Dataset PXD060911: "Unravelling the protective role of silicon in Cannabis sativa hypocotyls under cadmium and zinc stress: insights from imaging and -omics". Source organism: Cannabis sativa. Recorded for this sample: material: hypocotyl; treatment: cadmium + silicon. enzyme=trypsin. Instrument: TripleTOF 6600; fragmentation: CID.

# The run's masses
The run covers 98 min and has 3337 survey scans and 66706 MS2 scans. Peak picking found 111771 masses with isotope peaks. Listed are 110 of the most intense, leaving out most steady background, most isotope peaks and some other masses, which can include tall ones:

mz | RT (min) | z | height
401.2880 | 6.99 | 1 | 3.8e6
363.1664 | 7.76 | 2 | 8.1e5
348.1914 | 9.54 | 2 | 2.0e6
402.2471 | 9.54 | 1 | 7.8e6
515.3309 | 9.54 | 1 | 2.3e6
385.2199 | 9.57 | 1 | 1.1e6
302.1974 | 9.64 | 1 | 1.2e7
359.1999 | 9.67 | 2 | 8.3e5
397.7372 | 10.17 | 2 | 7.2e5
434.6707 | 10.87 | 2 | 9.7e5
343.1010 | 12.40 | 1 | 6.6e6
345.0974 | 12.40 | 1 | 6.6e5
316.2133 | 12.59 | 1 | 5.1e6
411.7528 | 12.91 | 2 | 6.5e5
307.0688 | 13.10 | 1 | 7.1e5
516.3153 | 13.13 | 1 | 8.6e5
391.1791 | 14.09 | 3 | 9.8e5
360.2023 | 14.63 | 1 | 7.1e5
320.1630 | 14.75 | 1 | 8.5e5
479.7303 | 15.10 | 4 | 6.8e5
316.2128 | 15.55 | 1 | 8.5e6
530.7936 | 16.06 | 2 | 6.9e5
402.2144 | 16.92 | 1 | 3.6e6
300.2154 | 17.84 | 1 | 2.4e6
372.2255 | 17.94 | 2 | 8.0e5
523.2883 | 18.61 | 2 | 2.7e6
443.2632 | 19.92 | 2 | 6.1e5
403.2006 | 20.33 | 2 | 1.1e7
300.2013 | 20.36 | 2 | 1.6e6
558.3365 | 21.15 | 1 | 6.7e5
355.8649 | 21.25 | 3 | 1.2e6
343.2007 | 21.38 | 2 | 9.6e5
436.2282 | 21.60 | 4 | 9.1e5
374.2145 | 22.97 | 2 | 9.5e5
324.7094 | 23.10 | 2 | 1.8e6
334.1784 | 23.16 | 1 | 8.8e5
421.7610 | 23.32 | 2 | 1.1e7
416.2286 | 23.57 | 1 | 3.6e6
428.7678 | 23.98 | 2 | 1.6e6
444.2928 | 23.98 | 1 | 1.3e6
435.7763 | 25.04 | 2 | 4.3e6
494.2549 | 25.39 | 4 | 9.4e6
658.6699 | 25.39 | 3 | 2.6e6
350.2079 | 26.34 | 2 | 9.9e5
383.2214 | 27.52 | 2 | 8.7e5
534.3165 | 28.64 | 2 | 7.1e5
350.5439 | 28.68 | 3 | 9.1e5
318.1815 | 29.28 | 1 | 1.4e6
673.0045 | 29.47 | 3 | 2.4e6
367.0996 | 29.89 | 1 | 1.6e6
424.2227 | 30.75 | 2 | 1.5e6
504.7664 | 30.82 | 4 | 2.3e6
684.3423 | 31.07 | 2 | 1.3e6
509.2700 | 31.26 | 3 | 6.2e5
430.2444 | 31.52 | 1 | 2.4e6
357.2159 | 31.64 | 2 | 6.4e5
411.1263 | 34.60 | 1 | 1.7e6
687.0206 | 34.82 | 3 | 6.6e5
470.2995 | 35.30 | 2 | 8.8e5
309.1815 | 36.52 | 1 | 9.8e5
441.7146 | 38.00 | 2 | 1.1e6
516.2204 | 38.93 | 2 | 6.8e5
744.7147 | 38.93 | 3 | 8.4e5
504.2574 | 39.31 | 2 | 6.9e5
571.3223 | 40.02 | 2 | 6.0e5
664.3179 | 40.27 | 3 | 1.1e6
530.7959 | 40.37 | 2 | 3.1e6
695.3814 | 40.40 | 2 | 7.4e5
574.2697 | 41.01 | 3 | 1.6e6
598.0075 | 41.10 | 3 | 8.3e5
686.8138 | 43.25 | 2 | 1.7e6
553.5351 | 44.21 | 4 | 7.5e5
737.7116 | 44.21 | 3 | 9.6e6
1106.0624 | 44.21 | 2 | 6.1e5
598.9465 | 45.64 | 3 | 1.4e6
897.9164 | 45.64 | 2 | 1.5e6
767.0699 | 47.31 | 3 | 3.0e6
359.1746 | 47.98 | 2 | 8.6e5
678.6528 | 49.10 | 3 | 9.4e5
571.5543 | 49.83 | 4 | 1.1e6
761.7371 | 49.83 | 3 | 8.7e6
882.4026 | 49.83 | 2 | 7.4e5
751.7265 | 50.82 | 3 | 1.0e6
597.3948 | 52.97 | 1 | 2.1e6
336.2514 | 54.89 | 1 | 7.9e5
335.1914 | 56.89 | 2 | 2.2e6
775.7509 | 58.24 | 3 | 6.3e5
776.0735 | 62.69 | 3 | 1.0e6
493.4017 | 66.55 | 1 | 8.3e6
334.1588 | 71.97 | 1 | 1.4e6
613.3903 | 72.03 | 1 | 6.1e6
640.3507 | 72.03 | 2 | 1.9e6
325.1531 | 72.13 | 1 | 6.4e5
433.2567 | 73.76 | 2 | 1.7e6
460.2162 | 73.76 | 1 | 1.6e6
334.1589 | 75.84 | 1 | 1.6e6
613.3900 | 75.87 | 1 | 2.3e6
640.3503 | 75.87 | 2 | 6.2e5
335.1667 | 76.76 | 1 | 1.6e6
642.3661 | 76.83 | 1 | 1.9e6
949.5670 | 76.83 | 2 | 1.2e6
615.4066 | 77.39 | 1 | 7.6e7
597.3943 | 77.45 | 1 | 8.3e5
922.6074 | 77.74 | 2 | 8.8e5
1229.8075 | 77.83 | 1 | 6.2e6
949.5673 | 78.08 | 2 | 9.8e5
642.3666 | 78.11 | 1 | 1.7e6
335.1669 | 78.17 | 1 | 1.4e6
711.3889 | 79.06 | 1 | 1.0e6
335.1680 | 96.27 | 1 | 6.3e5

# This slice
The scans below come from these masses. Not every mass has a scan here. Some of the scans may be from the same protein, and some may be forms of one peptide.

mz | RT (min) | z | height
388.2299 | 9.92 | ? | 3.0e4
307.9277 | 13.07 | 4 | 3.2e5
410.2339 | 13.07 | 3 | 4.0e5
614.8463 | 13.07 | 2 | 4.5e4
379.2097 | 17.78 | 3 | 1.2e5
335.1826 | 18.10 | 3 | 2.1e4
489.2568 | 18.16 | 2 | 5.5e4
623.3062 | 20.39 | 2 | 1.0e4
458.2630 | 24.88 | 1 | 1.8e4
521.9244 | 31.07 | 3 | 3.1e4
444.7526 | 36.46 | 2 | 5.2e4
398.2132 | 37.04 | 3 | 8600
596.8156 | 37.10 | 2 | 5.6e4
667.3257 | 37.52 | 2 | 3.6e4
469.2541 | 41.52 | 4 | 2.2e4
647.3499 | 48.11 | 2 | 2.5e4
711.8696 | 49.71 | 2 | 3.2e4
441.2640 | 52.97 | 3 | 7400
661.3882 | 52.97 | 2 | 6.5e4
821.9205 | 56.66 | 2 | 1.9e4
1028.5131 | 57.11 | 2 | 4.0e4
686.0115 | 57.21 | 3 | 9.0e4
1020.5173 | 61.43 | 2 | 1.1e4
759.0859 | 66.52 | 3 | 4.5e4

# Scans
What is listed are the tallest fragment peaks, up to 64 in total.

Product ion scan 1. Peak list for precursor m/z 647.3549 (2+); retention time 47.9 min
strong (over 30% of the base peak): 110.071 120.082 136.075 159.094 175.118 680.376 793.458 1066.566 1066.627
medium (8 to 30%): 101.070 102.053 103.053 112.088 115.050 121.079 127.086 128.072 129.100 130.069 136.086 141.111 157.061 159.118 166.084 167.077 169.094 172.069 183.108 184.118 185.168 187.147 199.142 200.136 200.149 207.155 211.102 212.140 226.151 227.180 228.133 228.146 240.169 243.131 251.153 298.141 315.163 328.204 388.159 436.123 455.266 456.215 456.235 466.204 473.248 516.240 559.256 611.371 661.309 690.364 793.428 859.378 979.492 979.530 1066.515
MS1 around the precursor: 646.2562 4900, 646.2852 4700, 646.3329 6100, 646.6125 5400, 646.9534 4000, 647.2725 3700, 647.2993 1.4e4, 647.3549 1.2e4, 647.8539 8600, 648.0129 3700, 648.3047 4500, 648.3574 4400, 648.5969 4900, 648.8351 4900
Rank 1: INSWIYQITR
Conf.: highly likely
What each peak is:
101.07	imm Q
136.08	imm Y
159.09	imm W
175.12	y1
200.14	a2
228.13	b2
298.14	b3-NH3
315.16	b3
388.16	internal NSW
680.38	y5
793.46	y6
979.53	y7
1066.57	y8

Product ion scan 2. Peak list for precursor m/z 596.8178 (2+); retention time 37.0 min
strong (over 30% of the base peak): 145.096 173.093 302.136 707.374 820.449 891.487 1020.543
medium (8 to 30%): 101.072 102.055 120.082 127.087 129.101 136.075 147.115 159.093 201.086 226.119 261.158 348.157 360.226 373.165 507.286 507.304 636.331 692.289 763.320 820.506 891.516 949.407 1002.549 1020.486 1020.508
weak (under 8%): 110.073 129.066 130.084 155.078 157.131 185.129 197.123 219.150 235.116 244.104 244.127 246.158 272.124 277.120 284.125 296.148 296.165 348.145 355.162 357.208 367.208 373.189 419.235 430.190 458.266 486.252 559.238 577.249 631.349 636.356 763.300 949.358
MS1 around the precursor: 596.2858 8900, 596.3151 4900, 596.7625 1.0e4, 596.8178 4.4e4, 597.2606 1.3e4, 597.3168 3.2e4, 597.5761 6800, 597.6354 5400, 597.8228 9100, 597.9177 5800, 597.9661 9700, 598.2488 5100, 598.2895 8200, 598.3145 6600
Rank 1: TAEALAEFVNK
Conf.: almost certain
What each peak is:
102.06	imm E
120.08	imm F
129.10	y1-H2O
145.10	a2
147.12	y1
173.09	b2
185.13	internal AL
201.09	internal AE
244.13	y2-NH3
261.16	y2
272.12	internal AEA
277.12	internal EF
284.13	b3-H2O
302.14	b3
348.16	internal AEF
355.16	b4-H2O
360.23	y3
373.17	b4
486.25	b5
507.29	y4
636.33	y5
707.37	y6
820.45	y7
891.49	y8
1020.54	y9

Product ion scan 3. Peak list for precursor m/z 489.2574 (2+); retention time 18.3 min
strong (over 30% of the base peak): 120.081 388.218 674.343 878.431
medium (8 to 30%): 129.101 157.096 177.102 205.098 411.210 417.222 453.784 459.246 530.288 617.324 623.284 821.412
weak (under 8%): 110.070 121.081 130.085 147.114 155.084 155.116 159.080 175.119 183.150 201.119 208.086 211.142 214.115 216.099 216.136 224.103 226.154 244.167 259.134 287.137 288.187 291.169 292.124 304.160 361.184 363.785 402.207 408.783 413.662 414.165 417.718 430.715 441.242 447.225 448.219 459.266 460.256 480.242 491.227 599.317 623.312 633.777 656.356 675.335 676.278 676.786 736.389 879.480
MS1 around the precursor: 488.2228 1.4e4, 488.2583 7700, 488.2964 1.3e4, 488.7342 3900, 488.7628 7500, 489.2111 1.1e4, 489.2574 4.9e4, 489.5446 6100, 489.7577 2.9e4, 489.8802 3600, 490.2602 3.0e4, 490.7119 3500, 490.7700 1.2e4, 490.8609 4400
Rank 1: VGFGSAAPGSK
Conf.: almost certain
What each peak is:
120.08	imm F
129.10	a2
130.09	y1-NH3
147.11	y1
157.10	b2
177.10	internal GF-CO
205.10	internal GF
216.10	internal GSA
216.14	y2-H2O
291.17	y3
304.16	b3
361.18	b4
388.22	y4
402.21	y9-H2O^2
411.21	y9^2
430.72	y10-H2O^2
441.24	y5-H2O
448.22	b5
480.24	precursor-H2O^2
530.29	y6
599.32	y7-H2O
617.32	y7
674.34	y8
821.41	y9
878.43	y10

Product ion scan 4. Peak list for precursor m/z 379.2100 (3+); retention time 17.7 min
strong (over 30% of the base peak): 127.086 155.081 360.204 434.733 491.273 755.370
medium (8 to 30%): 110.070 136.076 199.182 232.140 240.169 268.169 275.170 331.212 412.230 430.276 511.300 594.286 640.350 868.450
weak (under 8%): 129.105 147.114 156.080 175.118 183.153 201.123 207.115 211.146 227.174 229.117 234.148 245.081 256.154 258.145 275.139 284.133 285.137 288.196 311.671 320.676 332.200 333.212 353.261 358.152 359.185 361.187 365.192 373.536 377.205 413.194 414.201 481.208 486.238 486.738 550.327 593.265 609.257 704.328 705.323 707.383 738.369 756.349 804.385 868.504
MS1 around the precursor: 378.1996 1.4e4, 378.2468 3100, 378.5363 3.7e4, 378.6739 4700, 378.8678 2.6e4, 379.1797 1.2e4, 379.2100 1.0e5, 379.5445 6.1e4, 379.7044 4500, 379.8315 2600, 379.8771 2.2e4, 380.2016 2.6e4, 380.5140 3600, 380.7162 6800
Rank 1: GPIIDEVHQK
Conf.: almost certain
What each peak is:
110.07	imm H
127.09	a2
147.11	y1
155.08	b2
199.18	internal II-CO
201.12	internal ID-CO
211.15	internal PI
227.17	internal II
229.12	internal ID
240.17	a3
256.15	y4^2
258.15	y2-NH3
268.17	b3
275.17	y2
311.67	y5-H2O^2
320.68	y5^2
360.20	y9^3
365.19	internal VHQ
373.54	precursor-NH3^3
412.23	y3
434.73	y7^2
481.21	internal DEVH
486.74	b9-NH3^2
491.27	y8^2
511.30	y4
640.35	y5
755.37	y6
868.45	y7

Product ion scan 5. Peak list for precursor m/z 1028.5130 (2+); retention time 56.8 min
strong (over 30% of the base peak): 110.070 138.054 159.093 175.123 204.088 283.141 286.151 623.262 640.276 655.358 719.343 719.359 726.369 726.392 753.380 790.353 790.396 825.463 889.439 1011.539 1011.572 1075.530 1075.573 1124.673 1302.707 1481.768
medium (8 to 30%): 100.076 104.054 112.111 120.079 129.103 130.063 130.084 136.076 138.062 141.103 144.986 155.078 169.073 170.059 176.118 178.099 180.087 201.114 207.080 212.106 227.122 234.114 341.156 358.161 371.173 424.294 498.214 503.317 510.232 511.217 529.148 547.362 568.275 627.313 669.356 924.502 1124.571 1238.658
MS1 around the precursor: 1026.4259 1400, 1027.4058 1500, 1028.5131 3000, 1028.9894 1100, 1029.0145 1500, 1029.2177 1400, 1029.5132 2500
Rank 1: LDPGQGWNLWVAPGTAM[+15.9949]AR
Conf.: highly likely
What each peak is:
104.05	imm M
159.09	imm W
568.28	b6
719.34	y7
790.40	y8
889.44	y9
1011.54	y10-CH4SO
1075.53	y10
1238.66	y12-CH4SO

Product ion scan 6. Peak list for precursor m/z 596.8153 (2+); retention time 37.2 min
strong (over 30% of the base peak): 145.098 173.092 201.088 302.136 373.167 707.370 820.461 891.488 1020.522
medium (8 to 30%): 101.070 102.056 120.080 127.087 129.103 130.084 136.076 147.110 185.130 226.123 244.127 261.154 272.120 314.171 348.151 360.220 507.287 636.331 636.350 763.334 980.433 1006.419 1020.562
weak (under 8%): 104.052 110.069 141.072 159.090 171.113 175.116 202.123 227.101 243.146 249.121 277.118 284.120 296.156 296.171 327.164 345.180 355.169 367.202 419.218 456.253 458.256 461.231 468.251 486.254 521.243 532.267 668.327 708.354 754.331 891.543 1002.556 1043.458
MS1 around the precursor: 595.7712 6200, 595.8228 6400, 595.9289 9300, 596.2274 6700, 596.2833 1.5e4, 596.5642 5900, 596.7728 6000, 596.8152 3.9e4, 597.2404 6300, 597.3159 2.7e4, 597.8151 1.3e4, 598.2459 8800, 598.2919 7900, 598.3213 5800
The same precursor as scan 2 and at about the same time. The peaks in common include that scan's y2, y3, y4, y5, y6, y7, y8 and y9.
Rank 1: TAEALAEFVNK
Conf.: almost certain
What each peak is:
102.06	imm E
120.08	imm F
129.10	y1-H2O
130.08	y1-NH3
145.10	a2
147.11	y1
173.09	b2
243.15	y2-H2O
244.13	y2-NH3
249.12	internal EF-CO
261.15	y2
272.12	internal AEA
277.12	internal EF
284.12	b3-H2O
302.14	b3
314.17	internal EAL
345.18	y6-H2O^2
348.15	internal AEF
360.22	y3
373.17	b4
458.26	a5
468.25	b5-H2O
486.25	b5
507.29	y4
636.33	y5
668.33	b7-H2O
707.37	y6
820.46	y7
891.49	y8
1020.52	y9

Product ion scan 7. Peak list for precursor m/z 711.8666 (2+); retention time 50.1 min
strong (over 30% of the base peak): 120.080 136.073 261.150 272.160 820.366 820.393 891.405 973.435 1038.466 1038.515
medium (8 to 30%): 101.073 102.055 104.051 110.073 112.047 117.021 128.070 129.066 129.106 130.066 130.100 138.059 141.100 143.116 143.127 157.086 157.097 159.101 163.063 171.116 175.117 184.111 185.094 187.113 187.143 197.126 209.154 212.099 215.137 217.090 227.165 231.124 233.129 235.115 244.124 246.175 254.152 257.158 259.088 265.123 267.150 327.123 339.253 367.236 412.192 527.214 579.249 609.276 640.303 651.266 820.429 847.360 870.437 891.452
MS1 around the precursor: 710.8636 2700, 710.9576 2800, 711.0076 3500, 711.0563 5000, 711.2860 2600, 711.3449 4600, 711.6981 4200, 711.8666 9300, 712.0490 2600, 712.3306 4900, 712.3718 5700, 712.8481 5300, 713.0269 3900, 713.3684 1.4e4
Rank 1: GLTLFAPNDEAFK
Conf.: highly likely
What each peak is:
102.06	imm E
120.08	imm F
143.12	a2
171.12	b2
254.15	b3-H2O
272.16	b3
367.24	b4-H2O
609.28	y5
820.39	y7
891.41	y8

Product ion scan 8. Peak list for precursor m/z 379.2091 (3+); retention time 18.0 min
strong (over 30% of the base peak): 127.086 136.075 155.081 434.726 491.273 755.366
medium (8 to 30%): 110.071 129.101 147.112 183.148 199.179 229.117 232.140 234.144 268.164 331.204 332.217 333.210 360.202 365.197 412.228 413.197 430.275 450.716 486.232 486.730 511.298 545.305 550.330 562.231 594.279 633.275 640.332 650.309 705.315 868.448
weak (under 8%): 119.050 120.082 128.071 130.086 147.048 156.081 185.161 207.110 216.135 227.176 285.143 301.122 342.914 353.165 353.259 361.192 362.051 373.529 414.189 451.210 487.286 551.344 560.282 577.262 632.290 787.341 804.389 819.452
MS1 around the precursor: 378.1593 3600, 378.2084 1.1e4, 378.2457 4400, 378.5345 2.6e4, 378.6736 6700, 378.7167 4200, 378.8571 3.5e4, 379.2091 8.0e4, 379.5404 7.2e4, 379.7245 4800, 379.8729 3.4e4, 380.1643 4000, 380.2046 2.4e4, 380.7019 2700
The same precursor as scan 4 and at about the same time. The peaks in common include that scan's y1, y3, y4, y6, y7, y7^2, y8^2 and y9^3.
Rank 1: GPIIDEVHQK
Conf.: almost certain
What each peak is:
110.07	imm H
127.09	a2
129.10	y1-H2O
130.09	y1-NH3
147.11	y1
155.08	b2
199.18	internal II-CO
227.18	internal II
229.12	internal ID
268.16	b3
360.20	y9^3
373.53	precursor-NH3^3
412.23	y3
434.73	y7^2
491.27	y8^2
511.30	y4
640.33	y5
755.37	y6
868.45	y7

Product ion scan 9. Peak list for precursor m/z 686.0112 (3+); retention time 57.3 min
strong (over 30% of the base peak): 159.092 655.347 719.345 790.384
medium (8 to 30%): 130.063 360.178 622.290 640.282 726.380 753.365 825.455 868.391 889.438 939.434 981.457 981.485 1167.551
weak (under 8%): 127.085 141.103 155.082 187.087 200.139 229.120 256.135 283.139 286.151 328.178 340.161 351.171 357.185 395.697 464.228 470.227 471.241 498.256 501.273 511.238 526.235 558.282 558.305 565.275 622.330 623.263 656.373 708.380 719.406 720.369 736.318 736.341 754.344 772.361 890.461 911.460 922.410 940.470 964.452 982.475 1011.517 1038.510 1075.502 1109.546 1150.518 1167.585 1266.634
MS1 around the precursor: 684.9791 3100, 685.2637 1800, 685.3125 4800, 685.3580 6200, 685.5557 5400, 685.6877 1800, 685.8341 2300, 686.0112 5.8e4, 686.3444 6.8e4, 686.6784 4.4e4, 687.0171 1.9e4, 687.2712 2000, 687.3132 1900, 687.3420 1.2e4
Same neutral mass as scan 5, at another charge and at about the same time. Recurring here: that scan's y7, y8 and y9.
Rank 1: LDPGQGWNLWVAPGTAM[+15.9949]AR
Conf.: almost certain
What each peak is:
127.09	internal PG-CO
155.08	internal PG
159.09	imm W
229.12	b2
283.14	y5^2
328.18	y7-CH4SO^2
340.16	internal PGQG
351.17	y7-H2O^2
360.18	y7^2
395.70	y8^2
464.23	y4
501.27	y5-CH4SO
526.24	internal PGQGW
565.28	y5
622.29	y6
640.28	internal PGQGWN
655.35	y7-CH4SO
719.35	y7
736.34	b7-H2O
754.34	b7
790.38	y8
825.46	y9-CH4SO
868.39	b8
889.44	y9
964.45	b9-NH3
981.49	b9
1150.52	b10-NH3
1167.55	b10
1266.63	b11

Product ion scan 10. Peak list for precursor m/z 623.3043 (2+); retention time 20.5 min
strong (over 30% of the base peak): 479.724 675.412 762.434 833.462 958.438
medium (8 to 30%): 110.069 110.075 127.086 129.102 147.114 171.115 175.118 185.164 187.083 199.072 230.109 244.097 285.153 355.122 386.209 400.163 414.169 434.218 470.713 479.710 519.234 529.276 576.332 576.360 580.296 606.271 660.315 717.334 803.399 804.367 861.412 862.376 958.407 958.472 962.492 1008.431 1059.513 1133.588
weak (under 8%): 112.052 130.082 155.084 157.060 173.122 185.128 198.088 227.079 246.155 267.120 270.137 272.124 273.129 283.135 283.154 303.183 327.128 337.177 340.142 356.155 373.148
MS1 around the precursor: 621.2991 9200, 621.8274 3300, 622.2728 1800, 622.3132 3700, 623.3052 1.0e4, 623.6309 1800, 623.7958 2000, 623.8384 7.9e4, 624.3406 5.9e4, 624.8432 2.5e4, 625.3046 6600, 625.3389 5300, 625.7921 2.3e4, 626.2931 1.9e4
Rank 1: SSLPGSGPEMQR
Conf.: highly likely
What each peak is:
157.06	b2-H2O
175.12	y1
434.22	y3
470.71	y9-H2O^2
479.72	y9^2
660.32	y5
717.33	y6
804.37	y7
958.44	y9

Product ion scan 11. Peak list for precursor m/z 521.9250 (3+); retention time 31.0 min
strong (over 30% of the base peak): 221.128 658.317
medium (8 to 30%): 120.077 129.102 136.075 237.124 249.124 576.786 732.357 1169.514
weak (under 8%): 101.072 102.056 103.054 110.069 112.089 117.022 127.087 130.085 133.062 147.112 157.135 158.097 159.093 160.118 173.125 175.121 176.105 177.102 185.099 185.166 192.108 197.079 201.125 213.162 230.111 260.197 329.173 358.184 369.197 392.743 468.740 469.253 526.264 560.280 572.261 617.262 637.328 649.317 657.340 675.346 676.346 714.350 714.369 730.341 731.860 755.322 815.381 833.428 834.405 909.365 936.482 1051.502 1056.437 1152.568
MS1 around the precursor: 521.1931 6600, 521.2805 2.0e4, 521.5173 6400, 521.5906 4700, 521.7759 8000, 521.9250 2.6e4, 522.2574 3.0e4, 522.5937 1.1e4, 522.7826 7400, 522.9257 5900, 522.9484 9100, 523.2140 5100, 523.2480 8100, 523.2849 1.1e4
Rank 1: TFYTDSNGRDFIK
Conf.: almost certain
What each peak is:
129.10	y1-H2O
130.09	y1-NH3
136.08	imm Y
147.11	y1
221.13	a2
249.12	b2
260.20	y2
468.74	y8^2
526.26	y9^2
576.79	y10^2
649.32	y11-H2O^2
658.32	y11^2
731.86	y12^2
936.48	y8
1051.50	y9
1152.57	y10

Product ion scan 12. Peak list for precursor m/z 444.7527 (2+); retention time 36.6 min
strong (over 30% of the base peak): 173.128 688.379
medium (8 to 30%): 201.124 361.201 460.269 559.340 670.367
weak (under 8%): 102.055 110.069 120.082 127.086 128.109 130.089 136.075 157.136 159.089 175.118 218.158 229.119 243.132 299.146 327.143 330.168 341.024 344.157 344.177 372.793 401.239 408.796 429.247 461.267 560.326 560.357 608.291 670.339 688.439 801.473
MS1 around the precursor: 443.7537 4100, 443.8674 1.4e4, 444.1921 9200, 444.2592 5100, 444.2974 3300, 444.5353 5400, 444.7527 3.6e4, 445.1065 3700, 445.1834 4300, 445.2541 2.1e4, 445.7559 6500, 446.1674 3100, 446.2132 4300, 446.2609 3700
Rank 1: SLEVVWR
Conf.: almost certain
What each peak is:
102.06	imm E
173.13	a2
175.12	y1
201.12	b2
229.12	internal EV
330.17	b3
344.18	y2-NH3
361.20	y2
401.24	y6^2
460.27	y3
559.34	y4
670.37	y5-H2O
688.38	y5
801.47	y6

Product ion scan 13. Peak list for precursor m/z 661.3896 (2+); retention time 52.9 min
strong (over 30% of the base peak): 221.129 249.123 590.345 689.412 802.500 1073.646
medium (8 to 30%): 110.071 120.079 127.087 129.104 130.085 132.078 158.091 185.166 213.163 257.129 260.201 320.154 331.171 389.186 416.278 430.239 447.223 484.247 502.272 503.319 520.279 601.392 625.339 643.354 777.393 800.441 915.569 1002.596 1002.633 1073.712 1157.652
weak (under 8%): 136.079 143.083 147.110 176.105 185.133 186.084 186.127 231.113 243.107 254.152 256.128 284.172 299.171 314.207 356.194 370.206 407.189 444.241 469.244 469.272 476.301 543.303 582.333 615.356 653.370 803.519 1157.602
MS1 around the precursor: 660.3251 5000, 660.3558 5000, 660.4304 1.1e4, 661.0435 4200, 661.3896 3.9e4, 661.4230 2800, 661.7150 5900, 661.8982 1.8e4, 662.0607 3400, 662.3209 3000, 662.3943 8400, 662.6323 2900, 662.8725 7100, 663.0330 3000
Rank 1: TFASLIVSSGVIK
Conf.: almost certain
What each peak is:
120.08	imm F
130.09	y1-NH3
221.13	a2
231.11	b2-H2O
249.12	b2
260.20	y2
314.21	internal SLI
389.19	b4-H2O
407.19	b4
502.27	b5-H2O
503.32	y5
520.28	b5
590.35	y6
615.36	b6-H2O
689.41	y7
802.50	y8
915.57	y9
1002.63	y10
1073.65	y11
1157.65	b12-H2O

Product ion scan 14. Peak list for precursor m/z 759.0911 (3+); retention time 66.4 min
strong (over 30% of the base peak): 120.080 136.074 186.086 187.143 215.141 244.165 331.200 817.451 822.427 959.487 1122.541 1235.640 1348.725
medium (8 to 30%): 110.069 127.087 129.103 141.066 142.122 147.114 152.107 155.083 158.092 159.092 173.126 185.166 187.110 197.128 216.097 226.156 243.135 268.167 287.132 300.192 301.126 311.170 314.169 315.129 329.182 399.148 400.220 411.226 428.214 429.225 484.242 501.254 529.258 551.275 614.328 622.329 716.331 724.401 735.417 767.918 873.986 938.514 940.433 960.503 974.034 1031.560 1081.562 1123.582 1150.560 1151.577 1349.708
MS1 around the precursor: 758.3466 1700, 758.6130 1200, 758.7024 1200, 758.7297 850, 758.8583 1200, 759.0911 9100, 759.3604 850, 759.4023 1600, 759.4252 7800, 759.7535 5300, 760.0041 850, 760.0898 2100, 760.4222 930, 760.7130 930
Rank 1: LTNAELVSVLLYHSLAGYSPK
Conf.: almost certain
What each peak is:
110.07	imm H
129.10	y1-H2O
136.07	imm Y
147.11	y1
158.09	internal NA-CO
186.09	internal NA
187.14	a2
197.13	b2-H2O
215.14	b2
216.10	internal TN
226.16	y2-H2O
243.14	internal EL
244.17	y2
287.13	internal TNA
300.19	internal LVS
311.17	b3-H2O
314.17	y3-NH3
315.13	internal NAE
329.18	b3
331.20	y3
400.22	b4
428.21	internal NAEL
529.26	b5
551.28	y5
622.33	y6
724.40	y13^2
735.42	y7
767.92	y14^2
817.45	y15^2
822.43	y8
873.99	y16^2
938.51	y17^2
959.49	y9
974.03	y18^2
1081.56	y20^2
1122.54	y10
1235.64	y11
1348.73	y12

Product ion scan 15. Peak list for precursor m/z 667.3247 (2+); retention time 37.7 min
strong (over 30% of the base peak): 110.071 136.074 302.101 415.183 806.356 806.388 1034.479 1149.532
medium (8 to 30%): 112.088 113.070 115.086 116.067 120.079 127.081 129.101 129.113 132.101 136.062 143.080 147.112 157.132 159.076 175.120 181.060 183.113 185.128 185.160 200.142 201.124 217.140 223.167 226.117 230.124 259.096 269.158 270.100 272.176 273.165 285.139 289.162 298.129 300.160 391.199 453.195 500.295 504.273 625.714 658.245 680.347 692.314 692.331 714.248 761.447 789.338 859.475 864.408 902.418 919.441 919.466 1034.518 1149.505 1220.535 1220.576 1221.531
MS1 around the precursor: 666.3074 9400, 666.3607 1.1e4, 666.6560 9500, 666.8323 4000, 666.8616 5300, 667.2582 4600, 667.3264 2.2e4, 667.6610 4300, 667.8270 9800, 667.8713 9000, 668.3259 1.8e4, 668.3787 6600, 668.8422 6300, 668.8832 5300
Rank 1: LADDINGMISER
Conf.: almost certain
What each peak is:
112.09	imm R-NH3
129.11	imm R
157.13	a2
175.12	y1
185.13	b2
300.16	b3
302.10	internal ADD
391.20	y3
415.18	b4
504.27	y4
692.33	y6
806.39	y7
919.47	y8
1034.48	y9
1149.53	y10
1220.58	y11

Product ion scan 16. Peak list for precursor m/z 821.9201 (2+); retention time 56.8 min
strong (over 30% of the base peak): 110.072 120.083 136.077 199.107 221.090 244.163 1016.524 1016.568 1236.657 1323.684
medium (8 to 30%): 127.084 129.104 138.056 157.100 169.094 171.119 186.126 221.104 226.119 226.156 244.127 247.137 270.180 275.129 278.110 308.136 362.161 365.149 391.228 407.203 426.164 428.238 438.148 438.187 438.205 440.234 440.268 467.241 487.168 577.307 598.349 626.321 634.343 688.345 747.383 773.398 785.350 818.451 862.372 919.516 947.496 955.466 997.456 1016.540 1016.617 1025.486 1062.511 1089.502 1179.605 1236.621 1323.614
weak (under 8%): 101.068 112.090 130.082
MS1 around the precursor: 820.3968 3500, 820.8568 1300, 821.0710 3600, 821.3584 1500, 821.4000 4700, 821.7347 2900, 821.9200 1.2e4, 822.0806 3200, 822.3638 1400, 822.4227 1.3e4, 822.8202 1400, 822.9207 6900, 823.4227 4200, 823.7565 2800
Rank 1: YGVSGYPTLQWFPK
Conf.: almost certain
What each peak is:
101.07	imm Q
120.08	imm F
136.08	imm Y
221.09	b2
244.13	internal GVS
244.16	y2
391.23	y3
577.31	y4
626.32	internal PTLQW
688.35	y5-NH3
818.45	y6
919.52	y7
1016.57	y8
1179.61	y9
1236.66	y10
1323.68	y11

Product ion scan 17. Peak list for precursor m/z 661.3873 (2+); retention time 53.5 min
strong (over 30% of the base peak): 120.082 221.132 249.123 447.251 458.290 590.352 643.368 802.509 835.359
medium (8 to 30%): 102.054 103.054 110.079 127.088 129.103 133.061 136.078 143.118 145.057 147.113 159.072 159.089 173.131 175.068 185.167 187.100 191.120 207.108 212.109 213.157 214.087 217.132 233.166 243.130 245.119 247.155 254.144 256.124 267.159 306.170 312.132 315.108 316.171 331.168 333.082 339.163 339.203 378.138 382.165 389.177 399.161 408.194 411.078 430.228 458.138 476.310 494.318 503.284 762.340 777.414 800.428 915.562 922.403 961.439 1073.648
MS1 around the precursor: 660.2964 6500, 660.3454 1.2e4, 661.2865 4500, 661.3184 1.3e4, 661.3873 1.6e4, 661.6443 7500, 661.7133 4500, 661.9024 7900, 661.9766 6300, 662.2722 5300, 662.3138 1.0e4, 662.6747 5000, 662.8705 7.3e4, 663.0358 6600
Same precursor as scan 13. Recurring here: that scan's b2, y6, y8 and y11.
Rank 1: TFASLIVSSGVIK
Conf.: highly likely
What each peak is:
120.08	imm F
129.10	y1-H2O
147.11	y1
221.13	a2
249.12	b2
389.18	b4-H2O
458.29	y9^2
590.35	y6
802.51	y8
1073.65	y11

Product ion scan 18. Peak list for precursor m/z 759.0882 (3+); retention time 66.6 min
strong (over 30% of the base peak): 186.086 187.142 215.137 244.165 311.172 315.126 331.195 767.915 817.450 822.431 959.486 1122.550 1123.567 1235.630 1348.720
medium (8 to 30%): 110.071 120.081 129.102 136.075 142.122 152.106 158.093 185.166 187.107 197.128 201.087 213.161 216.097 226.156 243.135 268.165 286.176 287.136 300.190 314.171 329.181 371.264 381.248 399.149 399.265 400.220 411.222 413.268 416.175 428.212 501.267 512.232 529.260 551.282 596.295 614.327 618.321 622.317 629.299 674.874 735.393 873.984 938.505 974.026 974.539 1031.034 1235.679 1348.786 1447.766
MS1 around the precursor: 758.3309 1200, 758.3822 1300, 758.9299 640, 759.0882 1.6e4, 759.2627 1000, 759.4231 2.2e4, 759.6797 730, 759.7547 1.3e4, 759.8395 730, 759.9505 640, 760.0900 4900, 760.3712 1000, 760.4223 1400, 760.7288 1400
The same precursor as scan 14 and at about the same time. Shared peaks include that scan's y10, y11, y12, y14^2, y15^2, y16^2, y17^2 and y18^2.
Rank 1: LTNAELVSVLLYHSLAGYSPK
Conf.: almost certain
What each peak is:
110.07	imm H
129.10	y1-H2O
136.08	imm Y
158.09	internal NA-CO
186.09	internal NA
187.11	internal VS
187.14	a2
197.13	b2-H2O
201.09	internal AE
213.16	internal LV
215.14	b2
216.10	internal TN
226.16	y2-H2O
244.17	y2
268.17	internal VSV-H2O
286.18	internal VSV
300.19	internal LVS
311.17	b3-H2O
314.17	y3-NH3
315.13	internal NAE
329.18	b3
331.20	y3
400.22	b4
416.18	internal TNAE
428.21	internal NAEL
501.27	a5
512.23	b5-NH3
529.26	b5
551.28	y5
618.32	y11^2
622.32	y6
674.87	y12^2
735.39	y7
767.92	y14^2
817.45	y15^2
822.43	y8
873.98	y16^2
938.51	y17^2
959.49	y9
974.03	y18^2
1031.03	y19^2
1122.55	y10
1235.63	y11
1348.72	y12
1447.77	y13

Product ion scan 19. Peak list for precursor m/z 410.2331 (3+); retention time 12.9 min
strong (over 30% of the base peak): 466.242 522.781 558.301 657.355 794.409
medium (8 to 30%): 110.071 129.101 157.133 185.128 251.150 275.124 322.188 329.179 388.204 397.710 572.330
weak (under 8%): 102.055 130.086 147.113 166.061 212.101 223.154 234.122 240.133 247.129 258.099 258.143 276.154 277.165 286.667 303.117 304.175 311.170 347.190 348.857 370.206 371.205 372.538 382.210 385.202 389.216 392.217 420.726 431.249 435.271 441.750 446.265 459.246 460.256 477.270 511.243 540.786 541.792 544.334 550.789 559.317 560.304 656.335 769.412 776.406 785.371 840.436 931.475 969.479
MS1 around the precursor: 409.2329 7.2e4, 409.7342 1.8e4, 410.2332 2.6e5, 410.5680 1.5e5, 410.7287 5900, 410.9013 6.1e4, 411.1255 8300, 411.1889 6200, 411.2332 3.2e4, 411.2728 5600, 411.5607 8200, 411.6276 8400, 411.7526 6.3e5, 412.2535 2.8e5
Rank 1: LAEEAALALAEK
Conf.: almost certain
What each peak is:
102.06	imm E
129.10	y1-H2O
130.09	y1-NH3
147.11	y1
157.13	a2
185.13	b2
258.14	y2-H2O
276.15	y2
329.18	y3-H2O
347.19	y3
348.86	y10^3
372.54	y11^3
522.78	y10^2
558.30	y11^2
769.41	b8

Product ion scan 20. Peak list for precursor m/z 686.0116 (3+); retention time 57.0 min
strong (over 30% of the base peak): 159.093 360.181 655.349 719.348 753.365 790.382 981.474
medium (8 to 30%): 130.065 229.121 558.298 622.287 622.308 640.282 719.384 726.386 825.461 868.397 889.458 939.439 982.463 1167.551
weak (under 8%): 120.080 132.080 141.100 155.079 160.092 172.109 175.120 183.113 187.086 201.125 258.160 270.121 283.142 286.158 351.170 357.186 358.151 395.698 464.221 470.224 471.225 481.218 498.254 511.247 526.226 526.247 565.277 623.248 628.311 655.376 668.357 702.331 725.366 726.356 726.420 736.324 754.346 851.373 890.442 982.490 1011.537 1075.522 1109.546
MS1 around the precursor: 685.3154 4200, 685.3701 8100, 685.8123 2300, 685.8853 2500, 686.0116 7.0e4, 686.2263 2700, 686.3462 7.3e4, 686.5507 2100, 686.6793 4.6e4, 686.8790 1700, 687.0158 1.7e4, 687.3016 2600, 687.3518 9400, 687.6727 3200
The same precursor as scan 9 and at about the same time. The peaks in common include that scan's y4, y5, y5^2, y7, y7^2, y8, y8^2 and y9.
Rank 1: LDPGQGWNLWVAPGTAM[+15.9949]AR
Conf.: almost certain
What each peak is:
159.09	imm W
175.12	y1
201.13	a2
229.12	b2
258.16	internal WV-CO
283.14	y5^2
286.16	internal WV
351.17	y7-H2O^2
358.15	internal GWN
360.18	y7^2
395.70	y8^2
464.22	y4
511.25	b5
558.30	y6-CH4SO
565.28	y5
622.31	y6
640.28	internal PGQGWN
655.35	y7-CH4SO
702.33	y7-NH3
719.35	y7
726.36	a7
726.39	y8-CH4SO
754.35	b7
790.38	y8
825.46	y9-CH4SO
851.37	b8-NH3
868.40	b8
889.46	y9
981.47	b9
1011.54	y10-CH4SO
1075.52	y10
1167.55	b10

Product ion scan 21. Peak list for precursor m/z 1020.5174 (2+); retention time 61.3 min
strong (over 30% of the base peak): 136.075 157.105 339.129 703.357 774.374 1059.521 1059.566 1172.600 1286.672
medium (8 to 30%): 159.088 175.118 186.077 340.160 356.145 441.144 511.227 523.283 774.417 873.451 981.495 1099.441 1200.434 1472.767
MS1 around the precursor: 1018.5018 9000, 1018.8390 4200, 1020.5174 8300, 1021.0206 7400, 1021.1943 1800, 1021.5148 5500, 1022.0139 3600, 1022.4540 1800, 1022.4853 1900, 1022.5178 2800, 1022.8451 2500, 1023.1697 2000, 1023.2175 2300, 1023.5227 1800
Against scan 5, the neutral mass is about 15.99 Da lighter. Moved by the same mass: scan 5's y7 to 703.36, y9 to 873.45, y10 to 1059.52.
Rank 1: LDPGQGWNLWVAPGTAMAR
Conf.: highly likely
What each peak is:
175.12	y1
340.16	internal PGQG
703.36	y7
873.45	y9
981.50	b9
1059.52	y10
1286.67	y12
1472.77	y13

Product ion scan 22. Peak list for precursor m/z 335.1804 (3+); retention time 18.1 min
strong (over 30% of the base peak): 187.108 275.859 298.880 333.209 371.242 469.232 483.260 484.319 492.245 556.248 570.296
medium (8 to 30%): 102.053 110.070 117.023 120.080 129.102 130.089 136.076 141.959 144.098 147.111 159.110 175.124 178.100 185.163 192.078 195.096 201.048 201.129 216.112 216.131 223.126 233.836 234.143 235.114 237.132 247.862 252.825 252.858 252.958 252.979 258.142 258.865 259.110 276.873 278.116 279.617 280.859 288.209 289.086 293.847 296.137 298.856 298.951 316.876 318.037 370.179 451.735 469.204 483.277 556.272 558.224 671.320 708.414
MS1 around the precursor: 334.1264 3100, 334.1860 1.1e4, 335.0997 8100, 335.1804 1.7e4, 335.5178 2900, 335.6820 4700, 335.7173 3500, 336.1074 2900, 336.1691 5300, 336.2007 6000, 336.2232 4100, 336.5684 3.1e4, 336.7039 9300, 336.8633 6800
Rank 1: TGHFDIVSK
Conf.: highly likely
What each peak is:
110.07	imm H
120.08	imm F
129.10	y1-H2O
147.11	y1
216.13	y2-H2O
234.14	y2
279.62	b5^2
296.14	b3
333.21	y3
451.74	y8^2
558.22	b5
671.32	b6

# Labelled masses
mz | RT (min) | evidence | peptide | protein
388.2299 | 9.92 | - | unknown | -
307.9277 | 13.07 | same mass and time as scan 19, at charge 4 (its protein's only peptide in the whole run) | LAEEAALALAEK | RING-type E3 ubiquitin transferase (A0A7J6ID04) (rests on one peptide)
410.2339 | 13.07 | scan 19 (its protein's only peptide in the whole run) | LAEEAALALAEK | RING-type E3 ubiquitin transferase (A0A7J6ID04) (rests on one peptide)
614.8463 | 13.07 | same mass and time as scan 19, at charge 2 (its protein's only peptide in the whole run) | LAEEAALALAEK | RING-type E3 ubiquitin transferase (A0A7J6ID04) (rests on one peptide)
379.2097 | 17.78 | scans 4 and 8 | GPIIDEVHQK | alpha-mannosidase (A0A803QKY2)
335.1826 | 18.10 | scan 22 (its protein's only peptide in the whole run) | TGHFDIVSK | Glutamate decarboxylase (A0A803PJE0) (rests on one peptide)
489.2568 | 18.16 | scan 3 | VGFGSAAPGSK | FAS1 domain-containing protein (A0A7J6GUS6)
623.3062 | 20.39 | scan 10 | SSLPGSGPEMQR | t-SNARE coiled-coil homology domain-containing protein (A0A803PRS4)
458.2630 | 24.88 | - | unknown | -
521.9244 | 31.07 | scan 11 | TFYTDSNGRDFIK | alpha-mannosidase (A0A803QKY2)
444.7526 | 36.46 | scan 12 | SLEVVWR | alpha-mannosidase (A0A803QKY2)
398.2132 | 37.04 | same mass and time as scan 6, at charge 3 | TAEALAEFVNK | protein disulfide-isomerase (A0A7J6E6I1)
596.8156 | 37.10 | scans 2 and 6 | TAEALAEFVNK | protein disulfide-isomerase (A0A7J6E6I1)
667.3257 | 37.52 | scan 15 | LADDINGMISER | t-SNARE coiled-coil homology domain-containing protein (A0A803PRS4)
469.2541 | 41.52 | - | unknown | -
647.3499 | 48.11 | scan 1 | INSWIYQITR | alpha-mannosidase (A0A803QKY2)
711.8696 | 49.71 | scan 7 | GLTLFAPNDEAFK | FAS1 domain-containing protein (A0A7J6GUS6)
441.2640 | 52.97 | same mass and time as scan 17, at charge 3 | TFASLIVSSGVIK | FAS1 domain-containing protein (A0A7J6GUS6)
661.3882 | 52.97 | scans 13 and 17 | TFASLIVSSGVIK | FAS1 domain-containing protein (A0A7J6GUS6)
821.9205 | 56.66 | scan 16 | YGVSGYPTLQWFPK | protein disulfide-isomerase (A0A7J6E6I1)
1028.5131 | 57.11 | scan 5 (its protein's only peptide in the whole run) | LDPGQGWNLWVAPGTAM[+15.9949]AR | Thaumatin-like protein (A0A7J6I8M9) (rests on one peptide)
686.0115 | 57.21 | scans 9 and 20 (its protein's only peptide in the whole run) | LDPGQGWNLWVAPGTAM[+15.9949]AR | Thaumatin-like protein (A0A7J6I8M9) (rests on one peptide)
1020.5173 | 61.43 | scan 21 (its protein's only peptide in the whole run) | LDPGQGWNLWVAPGTAMAR | Thaumatin-like protein (A0A7J6I8M9) (rests on one peptide)
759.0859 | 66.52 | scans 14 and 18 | LTNAELVSVLLYHSLAGYSPK | FAS1 domain-containing protein (A0A7J6GUS6)

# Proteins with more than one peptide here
- Scans 1, 4, 8, 11 and 12: 4 peptides of alpha-mannosidase (A0A803QKY2). These scans cover residues 735-747, 1257-1263 and 1723-1742 of its 2066 residues.
- Scans 2, 6 and 16: 2 peptides of protein disulfide-isomerase (G4B88_005429, A0A7J6E6I1). These scans cover residues 93-106 and 119-129 of its 362 residues.
- Scans 3, 7, 13, 14, 17 and 18: 4 peptides of FAS1 domain-containing protein (F8388_006516, A0A7J6GUS6). These scans cover residues 160-170, 224-236, 245-257 and 267-287 of its 520 residues.
- Scans 10 and 15: 2 peptides of t-SNARE coiled-coil homology domain-containing protein (LOC115716740, A0A803PRS4). These scans cover residues 18-41 of its 257 residues.